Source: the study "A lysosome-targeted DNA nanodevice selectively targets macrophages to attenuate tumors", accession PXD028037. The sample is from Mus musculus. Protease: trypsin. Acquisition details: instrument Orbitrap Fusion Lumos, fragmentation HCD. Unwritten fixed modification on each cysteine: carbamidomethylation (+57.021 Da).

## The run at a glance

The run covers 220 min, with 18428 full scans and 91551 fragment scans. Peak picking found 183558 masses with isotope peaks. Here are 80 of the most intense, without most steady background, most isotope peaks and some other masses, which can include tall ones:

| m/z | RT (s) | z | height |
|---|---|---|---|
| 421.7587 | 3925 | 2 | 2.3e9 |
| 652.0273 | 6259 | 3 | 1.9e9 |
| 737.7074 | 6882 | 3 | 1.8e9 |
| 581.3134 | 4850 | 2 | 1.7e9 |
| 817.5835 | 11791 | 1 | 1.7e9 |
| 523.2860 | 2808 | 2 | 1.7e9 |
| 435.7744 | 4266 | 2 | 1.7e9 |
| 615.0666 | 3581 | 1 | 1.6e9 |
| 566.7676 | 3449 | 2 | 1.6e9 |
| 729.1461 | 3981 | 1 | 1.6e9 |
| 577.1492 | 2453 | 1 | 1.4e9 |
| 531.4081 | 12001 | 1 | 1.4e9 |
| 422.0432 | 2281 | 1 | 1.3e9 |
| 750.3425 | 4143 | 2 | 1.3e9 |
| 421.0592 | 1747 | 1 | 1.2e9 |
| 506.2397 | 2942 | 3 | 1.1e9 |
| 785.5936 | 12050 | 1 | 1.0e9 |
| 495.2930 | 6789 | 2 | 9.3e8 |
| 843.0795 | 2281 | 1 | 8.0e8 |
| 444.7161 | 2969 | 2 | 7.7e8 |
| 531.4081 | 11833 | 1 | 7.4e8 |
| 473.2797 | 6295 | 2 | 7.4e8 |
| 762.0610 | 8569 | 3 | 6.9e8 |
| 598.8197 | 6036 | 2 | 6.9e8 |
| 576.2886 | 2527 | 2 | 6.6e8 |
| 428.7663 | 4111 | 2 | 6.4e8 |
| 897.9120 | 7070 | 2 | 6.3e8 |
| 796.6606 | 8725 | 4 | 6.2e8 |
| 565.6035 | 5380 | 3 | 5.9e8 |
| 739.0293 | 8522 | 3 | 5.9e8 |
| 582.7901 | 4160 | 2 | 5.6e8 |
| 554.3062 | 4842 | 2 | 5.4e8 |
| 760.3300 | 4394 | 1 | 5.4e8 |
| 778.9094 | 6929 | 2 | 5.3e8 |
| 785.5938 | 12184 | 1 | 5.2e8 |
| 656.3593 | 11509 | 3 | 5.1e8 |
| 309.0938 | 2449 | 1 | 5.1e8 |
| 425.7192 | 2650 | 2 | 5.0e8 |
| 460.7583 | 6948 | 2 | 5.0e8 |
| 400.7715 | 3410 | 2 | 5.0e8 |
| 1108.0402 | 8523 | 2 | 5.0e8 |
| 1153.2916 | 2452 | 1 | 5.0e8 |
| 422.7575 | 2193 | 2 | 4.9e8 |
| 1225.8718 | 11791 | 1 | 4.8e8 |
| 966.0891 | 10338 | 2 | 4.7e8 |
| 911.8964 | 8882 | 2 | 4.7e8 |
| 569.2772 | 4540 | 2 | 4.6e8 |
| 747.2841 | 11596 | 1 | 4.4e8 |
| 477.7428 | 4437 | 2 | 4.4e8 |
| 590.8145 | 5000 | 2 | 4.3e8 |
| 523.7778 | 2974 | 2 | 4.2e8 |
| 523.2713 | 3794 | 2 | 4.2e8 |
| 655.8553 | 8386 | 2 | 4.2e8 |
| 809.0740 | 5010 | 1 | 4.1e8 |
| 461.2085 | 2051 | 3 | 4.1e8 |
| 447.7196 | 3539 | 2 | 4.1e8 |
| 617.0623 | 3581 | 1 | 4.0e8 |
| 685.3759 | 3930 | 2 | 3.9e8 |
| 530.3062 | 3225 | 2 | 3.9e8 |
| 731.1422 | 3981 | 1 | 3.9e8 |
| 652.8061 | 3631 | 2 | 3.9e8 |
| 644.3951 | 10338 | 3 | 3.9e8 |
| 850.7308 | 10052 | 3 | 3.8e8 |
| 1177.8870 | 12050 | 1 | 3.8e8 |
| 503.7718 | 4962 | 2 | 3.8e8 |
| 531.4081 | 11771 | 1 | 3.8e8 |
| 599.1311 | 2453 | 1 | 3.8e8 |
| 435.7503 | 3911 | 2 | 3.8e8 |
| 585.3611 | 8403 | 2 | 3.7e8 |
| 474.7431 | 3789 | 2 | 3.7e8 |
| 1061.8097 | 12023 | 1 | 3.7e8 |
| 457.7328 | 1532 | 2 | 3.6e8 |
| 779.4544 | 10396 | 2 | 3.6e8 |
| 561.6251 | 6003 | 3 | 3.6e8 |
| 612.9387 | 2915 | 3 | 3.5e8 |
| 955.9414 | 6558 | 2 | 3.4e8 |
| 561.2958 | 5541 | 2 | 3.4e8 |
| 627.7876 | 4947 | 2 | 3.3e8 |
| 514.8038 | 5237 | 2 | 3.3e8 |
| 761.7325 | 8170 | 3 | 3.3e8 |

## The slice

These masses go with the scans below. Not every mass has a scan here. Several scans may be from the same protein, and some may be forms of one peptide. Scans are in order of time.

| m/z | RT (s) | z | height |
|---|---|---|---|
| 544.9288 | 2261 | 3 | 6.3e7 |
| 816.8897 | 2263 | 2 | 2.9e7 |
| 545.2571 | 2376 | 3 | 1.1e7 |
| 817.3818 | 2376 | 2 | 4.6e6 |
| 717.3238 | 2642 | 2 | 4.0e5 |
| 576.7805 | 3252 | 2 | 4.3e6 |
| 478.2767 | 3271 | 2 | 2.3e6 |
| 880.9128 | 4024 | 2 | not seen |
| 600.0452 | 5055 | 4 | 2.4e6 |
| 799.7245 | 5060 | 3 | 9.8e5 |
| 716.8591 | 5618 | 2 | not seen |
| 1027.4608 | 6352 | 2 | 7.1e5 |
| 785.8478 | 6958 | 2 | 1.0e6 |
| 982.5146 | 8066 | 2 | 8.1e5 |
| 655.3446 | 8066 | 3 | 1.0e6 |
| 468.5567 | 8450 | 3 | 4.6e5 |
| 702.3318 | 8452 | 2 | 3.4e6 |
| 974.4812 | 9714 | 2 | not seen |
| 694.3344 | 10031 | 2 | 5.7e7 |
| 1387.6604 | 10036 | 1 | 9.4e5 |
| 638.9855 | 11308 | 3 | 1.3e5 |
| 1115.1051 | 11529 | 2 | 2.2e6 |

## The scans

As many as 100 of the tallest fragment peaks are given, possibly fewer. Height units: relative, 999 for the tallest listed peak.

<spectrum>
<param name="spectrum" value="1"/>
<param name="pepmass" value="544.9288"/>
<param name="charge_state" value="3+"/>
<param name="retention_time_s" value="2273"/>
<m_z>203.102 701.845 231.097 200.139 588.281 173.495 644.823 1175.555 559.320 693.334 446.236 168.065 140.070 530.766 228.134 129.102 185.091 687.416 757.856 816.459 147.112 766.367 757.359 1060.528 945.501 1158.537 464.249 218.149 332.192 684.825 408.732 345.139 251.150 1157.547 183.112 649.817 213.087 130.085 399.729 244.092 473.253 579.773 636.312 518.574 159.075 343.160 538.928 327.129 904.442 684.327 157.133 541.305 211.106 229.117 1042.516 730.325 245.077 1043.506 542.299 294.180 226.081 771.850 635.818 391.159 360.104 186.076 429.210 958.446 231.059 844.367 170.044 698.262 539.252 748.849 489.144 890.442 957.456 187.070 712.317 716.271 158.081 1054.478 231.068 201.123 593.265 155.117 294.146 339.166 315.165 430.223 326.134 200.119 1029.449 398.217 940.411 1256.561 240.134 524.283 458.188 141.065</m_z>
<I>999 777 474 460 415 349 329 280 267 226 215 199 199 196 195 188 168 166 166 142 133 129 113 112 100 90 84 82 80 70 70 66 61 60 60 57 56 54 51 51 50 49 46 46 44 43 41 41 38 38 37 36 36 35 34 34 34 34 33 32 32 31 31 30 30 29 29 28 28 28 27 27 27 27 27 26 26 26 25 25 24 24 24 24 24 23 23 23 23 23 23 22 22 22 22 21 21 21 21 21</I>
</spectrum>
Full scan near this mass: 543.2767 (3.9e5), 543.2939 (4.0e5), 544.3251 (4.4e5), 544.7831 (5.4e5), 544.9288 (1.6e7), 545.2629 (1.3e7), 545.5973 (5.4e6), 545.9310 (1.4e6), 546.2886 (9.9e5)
Matched peaks: [(129.102, "y1-H2O"), (130.085, "y1-NH3"), (147.112, "y1"), (200.139, "y2-H2O"), (201.123, "y2-NH3"), (203.102, "a2"), (213.087, "b2-H2O"), (218.149, "y2"), (226.081, "internal EN-H2O"), (228.134, "internal NL"), (229.117, "internal LD"), (231.059, "internal DD"), (231.097, "b2"), (244.092, "internal EN"), (245.077, "internal DE"), (315.165, "y3-NH3"), (327.129, "b3-H2O"), (332.192, "y3"), (343.160, "internal NLD"), (345.139, "b3"), (360.104, "internal DDE"), (399.729, "y7-H2O^2"), (408.732, "y7^2"), (429.210, "y4-NH3"), (446.236, "y4"), (458.188, "internal NLDD"), (464.249, "y8-H2O^2"), (473.253, "y8^2"), (489.144, "internal DDEE"), (530.766, "y9^2"), (538.928, "prec-H2O^3"), (539.252, "prec-NH3^3"), (542.299, "y5-NH3"), (559.320, "y5"), (579.773, "y10-NH3^2"), (588.281, "y10^2"), (635.818, "y11-H2O^2"), (636.312, "y11-NH3^2"), (644.823, "y11^2"), (687.416, "y6"), (693.334, "y12-NH3^2"), (701.845, "y12^2"), (757.359, "y13-H2O^2"), (757.856, "y13-NH3^2"), (766.367, "y13^2"), (816.459, "y7"), (945.501, "y8"), (1042.516, "y9-H2O"), (1043.506, "y9-NH3"), (1060.528, "y9"), (1157.547, "y10-H2O"), (1158.537, "y10-NH3"), (1175.555, "y10")]
ID: TENLDDEEKLNNAK
Est. probability: 0.99
Other candidates: n/a

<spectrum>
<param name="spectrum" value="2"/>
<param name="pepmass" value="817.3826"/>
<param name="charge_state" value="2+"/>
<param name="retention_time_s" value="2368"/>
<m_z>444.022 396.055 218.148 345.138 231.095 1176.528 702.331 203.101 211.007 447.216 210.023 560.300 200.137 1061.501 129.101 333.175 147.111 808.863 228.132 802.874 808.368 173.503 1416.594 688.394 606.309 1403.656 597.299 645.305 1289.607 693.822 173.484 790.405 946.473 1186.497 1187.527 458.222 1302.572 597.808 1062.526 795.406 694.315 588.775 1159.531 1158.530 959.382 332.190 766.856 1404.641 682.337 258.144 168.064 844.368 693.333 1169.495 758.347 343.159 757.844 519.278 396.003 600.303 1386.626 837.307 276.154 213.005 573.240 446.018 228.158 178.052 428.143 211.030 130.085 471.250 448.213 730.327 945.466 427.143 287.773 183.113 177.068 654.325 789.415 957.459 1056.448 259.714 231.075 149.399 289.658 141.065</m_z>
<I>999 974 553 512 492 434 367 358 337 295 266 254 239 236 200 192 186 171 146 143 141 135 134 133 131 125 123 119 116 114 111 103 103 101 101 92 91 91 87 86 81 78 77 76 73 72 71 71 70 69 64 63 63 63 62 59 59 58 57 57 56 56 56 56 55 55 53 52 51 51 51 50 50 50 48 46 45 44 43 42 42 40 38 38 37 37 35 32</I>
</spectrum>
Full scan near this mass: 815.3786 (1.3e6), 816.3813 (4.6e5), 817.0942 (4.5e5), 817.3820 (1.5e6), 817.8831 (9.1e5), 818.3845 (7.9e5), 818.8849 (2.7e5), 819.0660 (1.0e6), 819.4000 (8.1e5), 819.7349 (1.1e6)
Compared with scan 1, the neutral mass is about 0.99 Da heavier. The peaks in common include that scan's b2, b3, y1 and y2. Moved by the same mass: scan 1's y3 to 333.175, y4 to 447.216, y5 to 560.300, y6 to 688.394, y8 to 946.473.
Matched peaks: [(129.101, "y1-H2O"), (130.085, "y1-NH3"), (147.111, "y1"), (200.137, "y2-H2O"), (203.101, "a2"), (218.148, "y2"), (228.132, "internal NL"), (231.095, "b2"), (258.144, "internal EK"), (333.175, "y3"), (343.159, "internal NLD"), (345.138, "b3"), (447.216, "y4"), (458.222, "b4"), (471.250, "internal KLNN[+0.9840]"), (560.300, "y5"), (573.240, "b5"), (588.775, "y10^2"), (645.305, "y11^2"), (688.394, "y6"), (693.333, "y12-H2O^2"), (693.822, "y12-NH3^2"), (702.331, "y12^2"), (757.844, "y13-H2O^2"), (758.347, "y13-NH3^2"), (766.856, "y13^2"), (808.368, "prec-H2O^2"), (808.863, "prec-NH3^2"), (946.473, "y8"), (1056.448, "b9-H2O"), (1061.501, "y9"), (1158.530, "y10-H2O"), (1159.531, "a10"), (1176.528, "y10"), (1187.527, "b10"), (1289.607, "y11"), (1386.626, "y12-NH3"), (1403.656, "y12"), (1416.594, "b12")]
ID: TENLDDEEKLNN[+0.9840]AK
Est. probability: 0.90
Other candidates: TENLDDEEKLN[+0.9840]NAK (prob. 0.05)
Same sequence; the site is what is uncertain.

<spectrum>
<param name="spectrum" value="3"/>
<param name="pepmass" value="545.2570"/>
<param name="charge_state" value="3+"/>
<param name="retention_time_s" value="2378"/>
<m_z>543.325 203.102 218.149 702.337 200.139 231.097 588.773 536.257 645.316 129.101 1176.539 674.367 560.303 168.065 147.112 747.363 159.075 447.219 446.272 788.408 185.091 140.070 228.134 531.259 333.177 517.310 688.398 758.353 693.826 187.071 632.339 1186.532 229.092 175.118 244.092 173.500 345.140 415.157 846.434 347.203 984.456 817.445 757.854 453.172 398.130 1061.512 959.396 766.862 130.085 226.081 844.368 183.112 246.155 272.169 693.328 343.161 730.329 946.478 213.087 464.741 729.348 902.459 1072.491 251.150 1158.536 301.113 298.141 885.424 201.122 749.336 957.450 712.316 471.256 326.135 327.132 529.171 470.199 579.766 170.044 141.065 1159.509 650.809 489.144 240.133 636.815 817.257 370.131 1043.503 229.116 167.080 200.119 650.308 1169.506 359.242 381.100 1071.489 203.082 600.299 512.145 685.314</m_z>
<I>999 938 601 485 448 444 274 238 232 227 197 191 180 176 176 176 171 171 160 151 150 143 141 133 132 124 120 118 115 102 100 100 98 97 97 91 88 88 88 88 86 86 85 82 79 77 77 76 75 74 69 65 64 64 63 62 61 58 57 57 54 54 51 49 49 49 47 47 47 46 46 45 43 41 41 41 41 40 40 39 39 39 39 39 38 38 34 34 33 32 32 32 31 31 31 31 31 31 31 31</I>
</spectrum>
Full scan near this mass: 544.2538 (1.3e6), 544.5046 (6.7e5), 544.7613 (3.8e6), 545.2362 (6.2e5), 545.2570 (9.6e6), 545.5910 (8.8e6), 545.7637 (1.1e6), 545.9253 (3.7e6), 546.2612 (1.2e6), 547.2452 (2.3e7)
Same neutral mass as scan 2, in a different charge state and at about the same time. The peaks in common include scan 2's y6, y8, y9, y10, y10^2, y11^2, y12^2 and y13^2.
Matched peaks: [(129.101, "y1-H2O"), (130.085, "y1-NH3"), (147.112, "y1"), (159.075, "internal N[+0.9840]A-CO"), (187.071, "internal N[+0.9840]A"), (200.139, "y2-H2O"), (201.122, "y2-NH3"), (203.102, "a2"), (213.087, "b2-H2O"), (218.149, "y2"), (226.081, "internal EN-H2O"), (228.134, "internal NL"), (231.097, "b2"), (244.092, "internal EN"), (301.113, "internal NN[+0.9840]A"), (327.132, "b3-H2O"), (333.177, "y3"), (343.161, "internal NLD"), (345.140, "b3"), (447.219, "y4"), (464.741, "y8-H2O^2"), (471.256, "internal KLNN[+0.9840]"), (489.144, "internal DDEE"), (531.259, "y9^2"), (560.303, "y5"), (579.766, "y10-H2O^2"), (588.773, "y10^2"), (645.316, "y11^2"), (688.398, "y6"), (693.328, "y12-H2O^2"), (693.826, "y12-NH3^2"), (702.337, "y12^2"), (757.854, "y13-H2O^2"), (758.353, "y13-H2O^2+i"), (766.862, "y13^2"), (817.445, "y7"), (946.478, "y8"), (1043.503, "y9-H2O"), (1061.512, "y9"), (1158.536, "y10-H2O"), (1159.509, "y10-NH3"), (1176.539, "y10")]
ID: TENLDDEEKLNN[+0.9840]AK
Est. probability: 0.99
Other candidates: n/a

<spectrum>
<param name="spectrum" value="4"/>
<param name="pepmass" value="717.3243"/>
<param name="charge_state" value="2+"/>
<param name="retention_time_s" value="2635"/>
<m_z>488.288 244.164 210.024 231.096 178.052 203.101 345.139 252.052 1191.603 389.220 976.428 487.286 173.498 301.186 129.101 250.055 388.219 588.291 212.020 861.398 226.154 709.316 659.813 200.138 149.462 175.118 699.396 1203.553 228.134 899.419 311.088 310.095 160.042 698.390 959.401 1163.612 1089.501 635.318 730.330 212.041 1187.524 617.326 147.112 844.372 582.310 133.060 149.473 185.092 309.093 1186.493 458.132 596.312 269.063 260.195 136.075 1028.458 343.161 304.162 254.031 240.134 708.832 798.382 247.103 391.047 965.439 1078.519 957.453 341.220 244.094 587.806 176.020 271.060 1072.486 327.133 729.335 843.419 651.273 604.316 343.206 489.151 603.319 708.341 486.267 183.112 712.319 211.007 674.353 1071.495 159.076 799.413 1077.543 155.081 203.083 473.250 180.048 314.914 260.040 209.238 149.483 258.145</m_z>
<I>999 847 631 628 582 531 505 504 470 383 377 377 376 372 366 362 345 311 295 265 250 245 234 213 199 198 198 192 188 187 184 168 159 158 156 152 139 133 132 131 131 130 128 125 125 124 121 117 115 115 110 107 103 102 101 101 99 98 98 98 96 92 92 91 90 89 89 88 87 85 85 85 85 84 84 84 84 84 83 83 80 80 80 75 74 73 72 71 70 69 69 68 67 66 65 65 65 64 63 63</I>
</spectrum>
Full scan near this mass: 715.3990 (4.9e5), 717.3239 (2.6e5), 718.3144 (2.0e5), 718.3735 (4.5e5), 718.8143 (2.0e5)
Relative to scan 1, the neutral mass is about 199.13 Da lighter. The peaks in common include that scan's b2 and b3. Shifted by that mass: that scan's y3 to 133.060 (y1 here), y4 to 247.103 (y2 here), y6 to 488.288 (y4 here), y7 to 617.326 (y5 here), y9 to 861.398 (y7 here).
Matched peaks: [(133.060, "y1"), (203.101, "a2"), (231.096, "b2"), (247.103, "y2"), (327.133, "b3-H2O"), (343.161, "y3-NH3"), (345.139, "b3"), (488.288, "y4"), (617.326, "y5"), (729.335, "y6-NH3"), (844.372, "y7-NH3"), (861.398, "y7"), (959.401, "y8-NH3"), (976.428, "y8"), (1071.495, "y9-H2O"), (1072.486, "y9-NH3"), (1089.501, "y9"), (1187.524, "b10"), (1203.553, "y10")]
ID: TENLDDEEKLNN
Est. probability: 0.99
Other candidates: n/a

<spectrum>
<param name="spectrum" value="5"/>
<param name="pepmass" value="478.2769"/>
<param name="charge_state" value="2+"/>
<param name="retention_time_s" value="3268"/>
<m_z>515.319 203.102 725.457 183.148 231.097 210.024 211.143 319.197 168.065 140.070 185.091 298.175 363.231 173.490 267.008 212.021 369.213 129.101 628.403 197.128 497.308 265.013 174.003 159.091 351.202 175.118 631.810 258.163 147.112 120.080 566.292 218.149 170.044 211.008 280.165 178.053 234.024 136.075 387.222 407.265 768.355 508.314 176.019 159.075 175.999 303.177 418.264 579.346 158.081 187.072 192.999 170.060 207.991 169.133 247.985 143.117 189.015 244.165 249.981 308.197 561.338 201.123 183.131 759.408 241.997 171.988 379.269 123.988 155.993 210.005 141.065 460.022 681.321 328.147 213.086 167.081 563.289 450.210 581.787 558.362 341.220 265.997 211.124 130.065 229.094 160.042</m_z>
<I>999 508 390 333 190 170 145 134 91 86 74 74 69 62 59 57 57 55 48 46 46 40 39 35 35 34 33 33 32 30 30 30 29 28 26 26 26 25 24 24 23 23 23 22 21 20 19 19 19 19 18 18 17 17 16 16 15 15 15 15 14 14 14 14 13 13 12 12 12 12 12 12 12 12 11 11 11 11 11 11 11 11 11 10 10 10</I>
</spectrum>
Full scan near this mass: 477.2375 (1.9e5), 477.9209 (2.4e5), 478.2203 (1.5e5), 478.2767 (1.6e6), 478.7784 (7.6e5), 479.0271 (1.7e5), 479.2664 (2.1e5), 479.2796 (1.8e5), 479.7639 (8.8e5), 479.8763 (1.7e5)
Matched peaks: [(129.101, "y1-H2O"), (147.112, "y1"), (169.133, "internal PV-CO"), (183.148, "internal PI-CO"), (197.128, "internal PV"), (201.123, "y2-NH3"), (203.102, "a2"), (211.143, "internal PI"), (213.086, "b2-H2O"), (218.149, "y2"), (231.097, "b2"), (258.163, "y5^2"), (280.165, "internal PVT-H2O"), (298.175, "internal PVT"), (308.197, "internal PIP"), (319.197, "y3"), (328.147, "b3"), (363.231, "y7^2"), (369.213, "internal PVTA"), (407.265, "internal PIPV"), (418.264, "y4"), (497.308, "y5-H2O"), (508.314, "internal PIPVT"), (515.319, "y5"), (579.346, "internal PIPVTA"), (628.403, "y6"), (725.457, "y7")]
ID: TEPIPVTAK
Est. probability: 0.99
Other candidates: n/a

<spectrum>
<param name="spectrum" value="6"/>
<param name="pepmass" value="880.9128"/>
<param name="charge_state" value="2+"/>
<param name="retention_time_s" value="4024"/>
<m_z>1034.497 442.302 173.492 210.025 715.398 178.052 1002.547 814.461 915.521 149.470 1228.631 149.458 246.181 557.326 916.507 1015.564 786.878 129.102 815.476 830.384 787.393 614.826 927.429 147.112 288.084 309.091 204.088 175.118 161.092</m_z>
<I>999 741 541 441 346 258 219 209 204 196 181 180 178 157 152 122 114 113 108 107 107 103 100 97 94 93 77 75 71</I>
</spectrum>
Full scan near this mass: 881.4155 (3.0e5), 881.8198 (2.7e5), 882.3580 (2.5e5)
Matched peaks: [(129.102, "y1-H2O"), (147.112, "y1"), (161.092, "a2"), (246.181, "y2"), (288.084, "internal N[+0.9840]GD"), (442.302, "y4"), (557.326, "y5"), (614.826, "y12^2"), (715.398, "y7"), (786.878, "y16^2"), (814.461, "y8"), (830.384, "y17^2"), (915.521, "y9"), (1002.547, "y10"), (1228.631, "y12")]
ID: TSN[+0.9840]GDGPESTVSADPVVK
Est. probability: 0.90
Other candidates: n/a

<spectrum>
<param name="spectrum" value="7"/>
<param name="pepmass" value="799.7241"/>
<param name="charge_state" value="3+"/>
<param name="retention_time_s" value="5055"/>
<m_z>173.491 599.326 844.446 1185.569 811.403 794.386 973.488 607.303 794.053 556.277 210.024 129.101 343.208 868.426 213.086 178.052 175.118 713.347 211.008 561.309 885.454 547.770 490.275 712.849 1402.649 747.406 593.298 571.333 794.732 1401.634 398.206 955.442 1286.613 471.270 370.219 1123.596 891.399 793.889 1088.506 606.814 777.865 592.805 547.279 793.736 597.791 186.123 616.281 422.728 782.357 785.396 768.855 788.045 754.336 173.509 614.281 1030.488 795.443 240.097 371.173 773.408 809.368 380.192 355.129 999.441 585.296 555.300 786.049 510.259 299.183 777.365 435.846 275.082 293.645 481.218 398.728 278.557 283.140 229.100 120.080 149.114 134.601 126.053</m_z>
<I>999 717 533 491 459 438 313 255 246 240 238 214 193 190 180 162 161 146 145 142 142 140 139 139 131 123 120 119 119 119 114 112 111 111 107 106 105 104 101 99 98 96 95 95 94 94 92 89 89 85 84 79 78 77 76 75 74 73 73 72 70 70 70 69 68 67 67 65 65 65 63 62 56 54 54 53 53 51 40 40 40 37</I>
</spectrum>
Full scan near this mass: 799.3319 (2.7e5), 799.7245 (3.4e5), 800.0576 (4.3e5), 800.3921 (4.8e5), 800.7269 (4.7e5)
Matched peaks: [(120.080, "immonium F"), (175.118, "y1"), (186.123, "internal GK"), (213.086, "internal PD"), (299.183, "b3"), (343.208, "y3"), (370.219, "b4"), (398.206, "internal ATQP"), (422.728, "y7^2"), (471.270, "b5"), (490.275, "y4"), (547.279, "b11-H2O^2"), (547.770, "b11-NH3^2"), (556.277, "b11^2"), (561.309, "y5"), (571.333, "a6"), (593.298, "y10^2"), (597.791, "b12-H2O^2"), (599.326, "b6"), (614.281, "internal PDGKDT"), (712.849, "b14^2"), (713.347, "b14^2+i"), (747.406, "y6"), (768.855, "b15-NH3^2"), (777.365, "b15^2"), (777.865, "b15^2+i"), (793.889, "y14^2"), (794.053, "prec-NH3^3"), (794.386, "b8-NH3"), (811.403, "b8"), (844.446, "y7"), (868.426, "b9"), (891.399, "y16-NH3^2"), (955.442, "y17-NH3^2"), (973.488, "y8"), (1088.506, "y9"), (1185.569, "y10"), (1286.613, "y11"), (1401.634, "y12"), (1402.649, "y12+i")]
ID: RAAATQPDGKDTPDEPWAFPAR
Est. probability: 0.99
Other candidates: n/a

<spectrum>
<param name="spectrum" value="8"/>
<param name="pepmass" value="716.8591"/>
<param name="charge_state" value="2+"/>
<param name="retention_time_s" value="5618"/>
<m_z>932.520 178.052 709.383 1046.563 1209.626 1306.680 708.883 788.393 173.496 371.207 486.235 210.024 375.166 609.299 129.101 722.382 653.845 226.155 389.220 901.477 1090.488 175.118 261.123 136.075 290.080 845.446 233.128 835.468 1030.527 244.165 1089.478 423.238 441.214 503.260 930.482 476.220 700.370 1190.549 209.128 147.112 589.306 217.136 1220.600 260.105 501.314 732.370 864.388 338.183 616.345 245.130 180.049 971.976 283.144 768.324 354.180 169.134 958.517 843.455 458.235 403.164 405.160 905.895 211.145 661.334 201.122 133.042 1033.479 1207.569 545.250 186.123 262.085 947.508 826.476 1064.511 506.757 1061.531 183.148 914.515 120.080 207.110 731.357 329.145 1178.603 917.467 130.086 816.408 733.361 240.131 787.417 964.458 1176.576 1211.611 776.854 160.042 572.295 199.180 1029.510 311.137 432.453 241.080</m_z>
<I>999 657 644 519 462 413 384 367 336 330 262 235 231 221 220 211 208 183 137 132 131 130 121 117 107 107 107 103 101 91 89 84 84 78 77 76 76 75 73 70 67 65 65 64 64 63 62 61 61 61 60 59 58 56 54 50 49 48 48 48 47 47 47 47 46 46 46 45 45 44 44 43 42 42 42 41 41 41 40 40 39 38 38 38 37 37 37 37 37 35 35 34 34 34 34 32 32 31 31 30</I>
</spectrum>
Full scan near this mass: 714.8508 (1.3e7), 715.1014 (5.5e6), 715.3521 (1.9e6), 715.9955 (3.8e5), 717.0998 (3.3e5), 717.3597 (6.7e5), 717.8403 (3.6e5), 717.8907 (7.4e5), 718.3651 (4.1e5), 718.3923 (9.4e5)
Matched peaks: [(175.118, "y1"), (233.128, "a2"), (261.123, "b2"), (371.207, "y3-H2O"), (389.220, "y3"), (503.260, "b4"), (616.345, "b5"), (930.482, "y8")]
ID: IM[+15.9949]ELLGQNEVDR
Est. probability: 0.90
Other candidates: n/a

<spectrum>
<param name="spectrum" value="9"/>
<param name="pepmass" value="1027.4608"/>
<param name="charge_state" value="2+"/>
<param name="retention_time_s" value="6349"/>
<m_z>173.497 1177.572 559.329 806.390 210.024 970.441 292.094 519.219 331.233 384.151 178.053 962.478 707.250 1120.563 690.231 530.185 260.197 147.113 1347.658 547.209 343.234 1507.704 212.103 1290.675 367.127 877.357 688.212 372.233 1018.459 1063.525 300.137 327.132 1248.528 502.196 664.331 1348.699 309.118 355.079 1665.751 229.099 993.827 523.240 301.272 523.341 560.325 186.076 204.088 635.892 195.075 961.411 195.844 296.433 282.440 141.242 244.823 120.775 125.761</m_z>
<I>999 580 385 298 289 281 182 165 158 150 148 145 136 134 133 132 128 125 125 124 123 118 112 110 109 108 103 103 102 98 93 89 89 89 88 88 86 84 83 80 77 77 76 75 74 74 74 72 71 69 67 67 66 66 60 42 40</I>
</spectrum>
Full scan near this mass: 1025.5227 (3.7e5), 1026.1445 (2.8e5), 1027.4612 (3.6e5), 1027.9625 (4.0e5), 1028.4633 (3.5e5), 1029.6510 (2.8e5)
Matched peaks: [(147.113, "y1"), (195.075, "b2-NH3"), (212.103, "b2"), (229.099, "internal PM"), (260.197, "y2"), (300.137, "internal PMA"), (309.118, "b3-H2O"), (327.132, "b3"), (331.233, "y3"), (367.127, "b4-NH3"), (384.151, "b4"), (519.219, "a5"), (530.185, "b5-NH3"), (547.209, "b5"), (559.329, "y5"), (707.250, "b6"), (806.390, "y7"), (877.357, "b8"), (962.478, "y9"), (970.441, "y19^2"), (1018.459, "prec-H2O^2"), (1063.525, "y10"), (1120.563, "y11"), (1177.572, "y12"), (1248.528, "b13"), (1290.675, "y13"), (1347.658, "y14"), (1507.704, "y15")]
ID: NPDGYCGLGGTGVSCPMAIK
Est. probability: 0.99
Other candidates: n/a

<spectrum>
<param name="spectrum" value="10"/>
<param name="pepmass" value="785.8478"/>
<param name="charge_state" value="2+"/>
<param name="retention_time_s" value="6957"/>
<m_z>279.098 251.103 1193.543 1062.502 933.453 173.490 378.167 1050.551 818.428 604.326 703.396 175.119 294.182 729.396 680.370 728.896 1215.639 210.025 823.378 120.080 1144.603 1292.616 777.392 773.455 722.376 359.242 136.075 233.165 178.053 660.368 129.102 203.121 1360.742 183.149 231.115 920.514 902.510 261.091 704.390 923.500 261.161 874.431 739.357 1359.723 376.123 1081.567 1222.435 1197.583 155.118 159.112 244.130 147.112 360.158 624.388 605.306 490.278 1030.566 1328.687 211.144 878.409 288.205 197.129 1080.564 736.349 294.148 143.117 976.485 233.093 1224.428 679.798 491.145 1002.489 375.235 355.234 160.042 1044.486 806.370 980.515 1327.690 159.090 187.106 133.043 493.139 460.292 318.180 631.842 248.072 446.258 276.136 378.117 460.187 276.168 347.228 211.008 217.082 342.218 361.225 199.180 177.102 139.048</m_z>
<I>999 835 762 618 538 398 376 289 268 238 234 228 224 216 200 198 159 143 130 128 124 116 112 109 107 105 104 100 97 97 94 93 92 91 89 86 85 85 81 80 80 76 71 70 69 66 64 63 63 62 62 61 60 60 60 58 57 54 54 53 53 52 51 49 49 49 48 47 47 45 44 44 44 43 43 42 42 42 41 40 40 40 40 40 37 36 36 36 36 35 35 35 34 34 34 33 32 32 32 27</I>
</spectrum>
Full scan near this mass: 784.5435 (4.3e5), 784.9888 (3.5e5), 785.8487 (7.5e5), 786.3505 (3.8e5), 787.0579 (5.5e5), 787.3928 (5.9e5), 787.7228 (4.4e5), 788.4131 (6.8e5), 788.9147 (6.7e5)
Matched peaks: [(136.075, "immonium Y"), (175.119, "y1"), (203.121, "internal VM-CO"), (231.115, "internal VM"), (251.103, "a2"), (261.091, "b2-H2O"), (279.098, "b2"), (288.205, "y2"), (342.218, "y3-NH3"), (359.242, "y3"), (360.158, "b3-H2O"), (378.167, "b3"), (460.187, "internal DVNM"), (490.278, "y4"), (491.145, "internal MEDD"), (604.326, "y5"), (703.396, "y6"), (818.428, "y7"), (933.453, "y8"), (1044.486, "y9-H2O"), (1062.502, "y9"), (1193.543, "y10"), (1292.616, "y11")]
ID: DYVMEDDVNMAIR
Est. probability: 0.99
Other candidates: n/a

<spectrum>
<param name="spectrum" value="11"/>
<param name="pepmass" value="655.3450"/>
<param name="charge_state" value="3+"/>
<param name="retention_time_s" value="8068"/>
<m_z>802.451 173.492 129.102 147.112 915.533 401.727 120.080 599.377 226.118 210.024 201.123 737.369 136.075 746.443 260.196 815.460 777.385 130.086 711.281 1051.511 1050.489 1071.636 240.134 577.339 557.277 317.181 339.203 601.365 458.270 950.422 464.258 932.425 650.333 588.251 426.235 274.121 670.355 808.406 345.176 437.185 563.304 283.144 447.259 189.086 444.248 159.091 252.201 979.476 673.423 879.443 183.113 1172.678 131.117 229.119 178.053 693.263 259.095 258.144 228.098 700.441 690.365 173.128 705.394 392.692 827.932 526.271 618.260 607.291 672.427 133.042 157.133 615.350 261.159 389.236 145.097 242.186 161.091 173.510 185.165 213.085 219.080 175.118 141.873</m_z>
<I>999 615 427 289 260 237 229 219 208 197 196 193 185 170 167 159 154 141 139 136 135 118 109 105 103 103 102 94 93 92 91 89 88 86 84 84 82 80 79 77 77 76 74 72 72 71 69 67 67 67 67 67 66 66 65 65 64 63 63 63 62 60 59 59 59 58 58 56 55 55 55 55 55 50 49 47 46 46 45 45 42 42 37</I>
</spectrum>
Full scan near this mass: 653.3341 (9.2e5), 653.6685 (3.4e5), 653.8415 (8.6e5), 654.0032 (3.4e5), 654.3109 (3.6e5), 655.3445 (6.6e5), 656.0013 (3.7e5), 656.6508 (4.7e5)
Matched peaks: [(129.102, "y1-H2O"), (130.086, "y1-NH3"), (133.042, "immonium C(cam)"), (147.112, "y1"), (161.091, "a2"), (189.086, "b2"), (228.098, "b3-H2O"), (240.134, "internal TGV-H2O"), (258.144, "internal TGV"), (317.181, "a4"), (339.203, "internal LPQ"), (345.176, "b4"), (401.727, "y7^2"), (426.235, "b5-H2O"), (444.248, "b5"), (458.270, "y8^2"), (464.258, "y4"), (557.277, "internal PQLSM"), (577.339, "y5"), (705.394, "y6"), (802.451, "y7"), (915.533, "y8"), (932.425, "b10-H2O"), (950.422, "b10"), (1071.636, "y10"), (1172.678, "y11")]
ID: TSGVVTSCTGVLPQLSMVK
Est. probability: 0.99
Other candidates: n/a

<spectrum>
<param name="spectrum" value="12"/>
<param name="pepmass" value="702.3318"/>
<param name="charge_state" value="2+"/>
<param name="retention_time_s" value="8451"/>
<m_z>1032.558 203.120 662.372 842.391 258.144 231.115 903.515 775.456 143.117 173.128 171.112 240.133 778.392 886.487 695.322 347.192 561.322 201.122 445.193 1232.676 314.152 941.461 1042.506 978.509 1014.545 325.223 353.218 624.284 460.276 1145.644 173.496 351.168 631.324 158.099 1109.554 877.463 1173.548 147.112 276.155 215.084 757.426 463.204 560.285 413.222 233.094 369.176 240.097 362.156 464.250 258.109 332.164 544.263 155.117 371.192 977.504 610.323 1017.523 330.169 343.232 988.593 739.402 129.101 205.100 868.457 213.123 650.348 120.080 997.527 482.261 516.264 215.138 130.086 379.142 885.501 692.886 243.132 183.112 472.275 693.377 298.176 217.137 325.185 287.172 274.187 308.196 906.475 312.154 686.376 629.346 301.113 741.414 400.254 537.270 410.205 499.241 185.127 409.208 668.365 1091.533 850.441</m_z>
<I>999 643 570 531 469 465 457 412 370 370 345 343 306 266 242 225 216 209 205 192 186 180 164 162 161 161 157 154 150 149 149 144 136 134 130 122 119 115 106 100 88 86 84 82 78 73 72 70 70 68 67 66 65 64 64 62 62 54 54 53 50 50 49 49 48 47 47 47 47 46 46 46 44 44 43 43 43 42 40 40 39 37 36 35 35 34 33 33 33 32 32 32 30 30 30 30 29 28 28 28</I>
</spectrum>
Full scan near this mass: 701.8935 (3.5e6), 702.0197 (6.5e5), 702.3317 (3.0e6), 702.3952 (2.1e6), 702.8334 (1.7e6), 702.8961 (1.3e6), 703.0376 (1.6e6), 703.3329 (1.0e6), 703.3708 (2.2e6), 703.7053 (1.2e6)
Matched peaks: [(120.080, "immonium F"), (129.101, "y1-H2O"), (130.086, "y1-NH3"), (147.112, "y1"), (203.120, "a2"), (231.115, "b2"), (287.172, "y3-CH4SO"), (314.152, "internal VMT-H2O"), (332.164, "internal VMT"), (351.168, "y3"), (362.156, "b3"), (379.142, "internal FAC"), (400.254, "y4-CH4SO"), (445.193, "b4-H2O"), (463.204, "b4"), (464.250, "y4"), (544.263, "b5-H2O"), (560.285, "y5-CH4SO"), (624.284, "y5"), (631.324, "y6-CH4SO"), (695.322, "y6"), (778.392, "y7-CH4SO"), (842.391, "y7"), (877.463, "y8-CH4SO"), (941.461, "y8"), (978.509, "y9-CH4SO"), (1042.506, "y9"), (1109.554, "y10-CH4SO"), (1173.548, "y10")]
ID: MVMTVFACLM[+15.9949]GK
Est. probability: 0.99
Other candidates: n/a

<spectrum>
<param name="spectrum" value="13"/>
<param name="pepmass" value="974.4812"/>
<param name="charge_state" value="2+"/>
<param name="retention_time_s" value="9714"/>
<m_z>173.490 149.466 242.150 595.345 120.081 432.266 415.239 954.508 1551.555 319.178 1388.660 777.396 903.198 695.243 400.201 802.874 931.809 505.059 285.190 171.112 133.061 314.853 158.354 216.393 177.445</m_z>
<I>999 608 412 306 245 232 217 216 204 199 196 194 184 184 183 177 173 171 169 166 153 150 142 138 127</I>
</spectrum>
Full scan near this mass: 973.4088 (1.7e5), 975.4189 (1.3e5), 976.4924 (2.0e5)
Matched peaks: [(120.081, "immonium F"), (171.112, "b2"), (242.150, "b3"), (595.345, "y5")]
ID: LGAAFTDDGFAMGVAYTLK
Est. probability: 0.60
Other candidates: n/a

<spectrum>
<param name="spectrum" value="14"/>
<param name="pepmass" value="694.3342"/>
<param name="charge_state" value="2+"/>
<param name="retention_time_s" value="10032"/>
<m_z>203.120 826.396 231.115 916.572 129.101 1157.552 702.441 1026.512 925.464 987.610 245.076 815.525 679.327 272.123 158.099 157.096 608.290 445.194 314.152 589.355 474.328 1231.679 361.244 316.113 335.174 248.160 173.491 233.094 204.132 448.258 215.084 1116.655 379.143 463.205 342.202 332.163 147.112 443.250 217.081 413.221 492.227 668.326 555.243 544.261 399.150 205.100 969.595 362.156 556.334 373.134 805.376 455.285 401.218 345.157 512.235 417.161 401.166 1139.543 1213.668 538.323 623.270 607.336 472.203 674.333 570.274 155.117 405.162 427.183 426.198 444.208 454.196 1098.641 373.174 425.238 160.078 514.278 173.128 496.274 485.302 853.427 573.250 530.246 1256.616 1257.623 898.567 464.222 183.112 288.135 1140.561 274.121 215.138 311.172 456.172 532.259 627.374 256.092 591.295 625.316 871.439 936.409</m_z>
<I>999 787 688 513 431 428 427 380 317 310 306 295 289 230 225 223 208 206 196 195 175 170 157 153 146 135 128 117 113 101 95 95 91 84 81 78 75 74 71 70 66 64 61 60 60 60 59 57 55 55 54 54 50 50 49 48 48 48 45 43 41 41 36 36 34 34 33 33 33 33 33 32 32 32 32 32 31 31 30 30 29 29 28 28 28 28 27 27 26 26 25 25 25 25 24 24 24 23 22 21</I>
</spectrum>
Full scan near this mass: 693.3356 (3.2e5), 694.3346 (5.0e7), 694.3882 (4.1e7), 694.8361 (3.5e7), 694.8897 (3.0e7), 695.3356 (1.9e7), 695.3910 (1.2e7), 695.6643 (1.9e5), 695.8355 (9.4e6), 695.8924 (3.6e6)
Relative to scan 12, the neutral mass is about 16.00 Da lighter. Shared peaks include that scan's b2, b3, b4 and y1. Moved by the same mass: that scan's y3 to 335.174, y4 to 448.258, y5 to 608.290, y6 to 679.327, y7 to 826.396.
Matched peaks: [(129.101, "y1-H2O"), (147.112, "y1"), (203.120, "a2"), (204.132, "y2"), (205.100, "internal MT-CO"), (215.084, "internal MT-H2O"), (231.115, "b2"), (233.094, "internal MT"), (274.121, "internal CL"), (314.152, "internal VMT-H2O"), (332.163, "internal VMT"), (335.174, "y3"), (345.157, "internal ACL"), (362.156, "b3"), (379.143, "internal FAC"), (405.162, "internal CLM"), (445.194, "b4-H2O"), (448.258, "y4"), (463.205, "b4"), (492.227, "internal FACL"), (544.261, "b5-H2O"), (570.274, "y10-H2O^2"), (608.290, "y5"), (679.327, "y6"), (826.396, "y7"), (925.464, "y8"), (1026.512, "y9"), (1139.543, "y10-H2O"), (1157.552, "y10"), (1256.616, "y11"), (1257.623, "y11+i")]
ID: MVMTVFACLMGK
Est. probability: 0.99
Other candidates: n/a
Apparently also in the isolation window: GVDEATIIDILTK, 2+, precursor 694.39. Ions: b2 157.096, y2 248.160, b3 272.123, y3 361.244, b4 401.166, b5 472.203, y4 474.328, b6 573.250, y5 589.355, y6 702.441, y7 815.525, y8 916.572, y9 987.610, y10 1116.655, y11 1231.679

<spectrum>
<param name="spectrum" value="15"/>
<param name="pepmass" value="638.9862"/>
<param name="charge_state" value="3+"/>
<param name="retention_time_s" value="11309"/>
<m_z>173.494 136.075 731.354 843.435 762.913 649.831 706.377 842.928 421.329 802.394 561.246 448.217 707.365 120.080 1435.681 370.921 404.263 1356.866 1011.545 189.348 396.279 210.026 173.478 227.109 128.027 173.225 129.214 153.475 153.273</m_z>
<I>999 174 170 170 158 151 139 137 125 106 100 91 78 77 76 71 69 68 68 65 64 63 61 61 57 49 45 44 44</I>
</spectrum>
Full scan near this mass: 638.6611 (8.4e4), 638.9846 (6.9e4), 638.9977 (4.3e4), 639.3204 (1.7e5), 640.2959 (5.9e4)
Matched peaks: no assignments
ID: unidentified

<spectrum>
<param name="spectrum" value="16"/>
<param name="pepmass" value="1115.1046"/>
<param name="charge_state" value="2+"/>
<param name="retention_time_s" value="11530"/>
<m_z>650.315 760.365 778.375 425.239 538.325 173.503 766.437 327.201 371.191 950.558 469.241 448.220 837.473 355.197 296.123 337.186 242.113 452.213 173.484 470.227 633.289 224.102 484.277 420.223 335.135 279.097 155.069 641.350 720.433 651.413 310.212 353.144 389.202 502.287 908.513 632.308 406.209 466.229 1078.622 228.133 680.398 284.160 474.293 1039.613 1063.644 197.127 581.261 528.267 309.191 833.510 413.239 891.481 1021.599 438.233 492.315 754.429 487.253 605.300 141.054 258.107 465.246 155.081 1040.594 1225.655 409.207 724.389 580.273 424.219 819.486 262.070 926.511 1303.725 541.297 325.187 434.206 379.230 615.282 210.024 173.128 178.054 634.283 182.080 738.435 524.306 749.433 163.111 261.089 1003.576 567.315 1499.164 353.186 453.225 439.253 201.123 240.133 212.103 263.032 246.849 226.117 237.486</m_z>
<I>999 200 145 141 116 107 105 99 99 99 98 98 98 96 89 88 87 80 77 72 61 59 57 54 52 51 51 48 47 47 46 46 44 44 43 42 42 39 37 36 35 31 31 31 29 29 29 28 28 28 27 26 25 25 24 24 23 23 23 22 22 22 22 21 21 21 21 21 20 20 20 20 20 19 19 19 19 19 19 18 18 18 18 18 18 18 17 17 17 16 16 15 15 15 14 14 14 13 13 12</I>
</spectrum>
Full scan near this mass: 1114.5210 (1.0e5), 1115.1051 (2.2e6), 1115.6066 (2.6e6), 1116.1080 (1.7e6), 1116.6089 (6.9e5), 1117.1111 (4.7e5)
Matched peaks: [(155.081, "internal PG"), (173.128, "a2"), (182.080, "y1"), (197.127, "internal PV"), (201.123, "b2"), (224.102, "internal PGS-H2O"), (226.117, "internal QP"), (228.133, "internal IN"), (242.113, "internal PGS"), (279.097, "y2-NH3"), (284.160, "b3-H2O"), (296.123, "y2"), (310.212, "internal LPV"), (355.197, "internal PGSI"), (371.191, "b4-H2O"), (389.202, "b4"), (409.207, "y3"), (413.239, "internal LIDA"), (425.239, "internal PVLD"), (469.241, "internal PGSIN"), (474.293, "a5"), (484.277, "b5-H2O"), (502.287, "b5"), (538.325, "internal PVLDL"), (632.308, "y6-H2O"), (633.289, "y6-NH3"), (650.315, "y6"), (680.398, "b7-H2O"), (760.365, "y7-H2O"), (778.375, "y7"), (908.513, "b9-H2O"), (926.511, "b9"), (1021.599, "b10-H2O"), (1039.613, "b10")]
ID: ISTSLPVLDLIDAIQPGSINY
Est. probability: 0.99
Other candidates: n/a

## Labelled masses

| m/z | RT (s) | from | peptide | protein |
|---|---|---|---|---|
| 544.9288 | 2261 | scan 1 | TENLDDEEKLNNAK | Lcp1 |
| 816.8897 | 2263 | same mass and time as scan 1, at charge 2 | TENLDDEEKLNNAK | Lcp1 |
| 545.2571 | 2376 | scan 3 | TENLDDEEKLNN[+0.9840]AK | Lcp1 |
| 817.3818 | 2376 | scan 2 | TENLDDEEKLNN[+0.9840]AK (site uncertain) | Lcp1 |
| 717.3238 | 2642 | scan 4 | TENLDDEEKLNN | Lcp1 |
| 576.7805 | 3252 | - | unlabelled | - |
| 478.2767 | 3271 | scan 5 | TEPIPVTAK | Msra |
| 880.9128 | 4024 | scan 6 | TSN[+0.9840]GDGPESTVSADPVVK | Washc4 |
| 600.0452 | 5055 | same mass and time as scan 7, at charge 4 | RAAATQPDGKDTPDEPWAFPAR | Snd1 |
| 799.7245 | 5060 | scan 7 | RAAATQPDGKDTPDEPWAFPAR | Snd1 |
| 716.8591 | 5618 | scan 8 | IM[+15.9949]ELLGQNEVDR | Uck1 |
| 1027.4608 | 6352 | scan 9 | NPDGYCGLGGTGVSCPMAIK | Msra |
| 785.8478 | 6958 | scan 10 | DYVMEDDVNMAIR | Mcm2 |
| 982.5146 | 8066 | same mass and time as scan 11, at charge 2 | TSGVVTSCTGVLPQLSMVK | Mcm2 |
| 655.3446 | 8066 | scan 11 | TSGVVTSCTGVLPQLSMVK | Mcm2 |
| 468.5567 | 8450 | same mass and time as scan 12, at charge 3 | MVMTVFACLM[+15.9949]GK | Lcp1 (or a close relative) |
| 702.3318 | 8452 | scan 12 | MVMTVFACLM[+15.9949]GK | Lcp1 (or a close relative) |
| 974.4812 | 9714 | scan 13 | LGAAFTDDGFAMGVAYTLK (uncertain) | Washc4, if the peptide is right |
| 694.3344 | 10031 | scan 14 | MVMTVFACLMGK | Lcp1 (or a close relative) |
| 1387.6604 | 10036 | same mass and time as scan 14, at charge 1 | MVMTVFACLMGK | Lcp1 (or a close relative) |
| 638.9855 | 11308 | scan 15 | unlabelled | - |
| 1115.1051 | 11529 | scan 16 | ISTSLPVLDLIDAIQPGSINY | Lcp1 |

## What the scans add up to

- Scans 1, 2, 3, 4, 12, 14 and 16: 4 peptides of Plastin-2 (Lcp1, Q61233). These scans cover residues 546-566, 571-584 and 611-622 of its 627 residues. 1 of the peptides could also come from a close relative.
- Scans 5 and 9: 2 peptides of Mitochondrial peptide methionine sulfoxide reductase (Msra, Q9D6Y7). These scans cover residues 39-47 and 213-232 of its 233 residues.
- Scans 10 and 11: 2 peptides of DNA replication licensing factor MCM2 (Mcm2, P97310). These scans cover residues 308-326 and 784-796 of its 904 residues.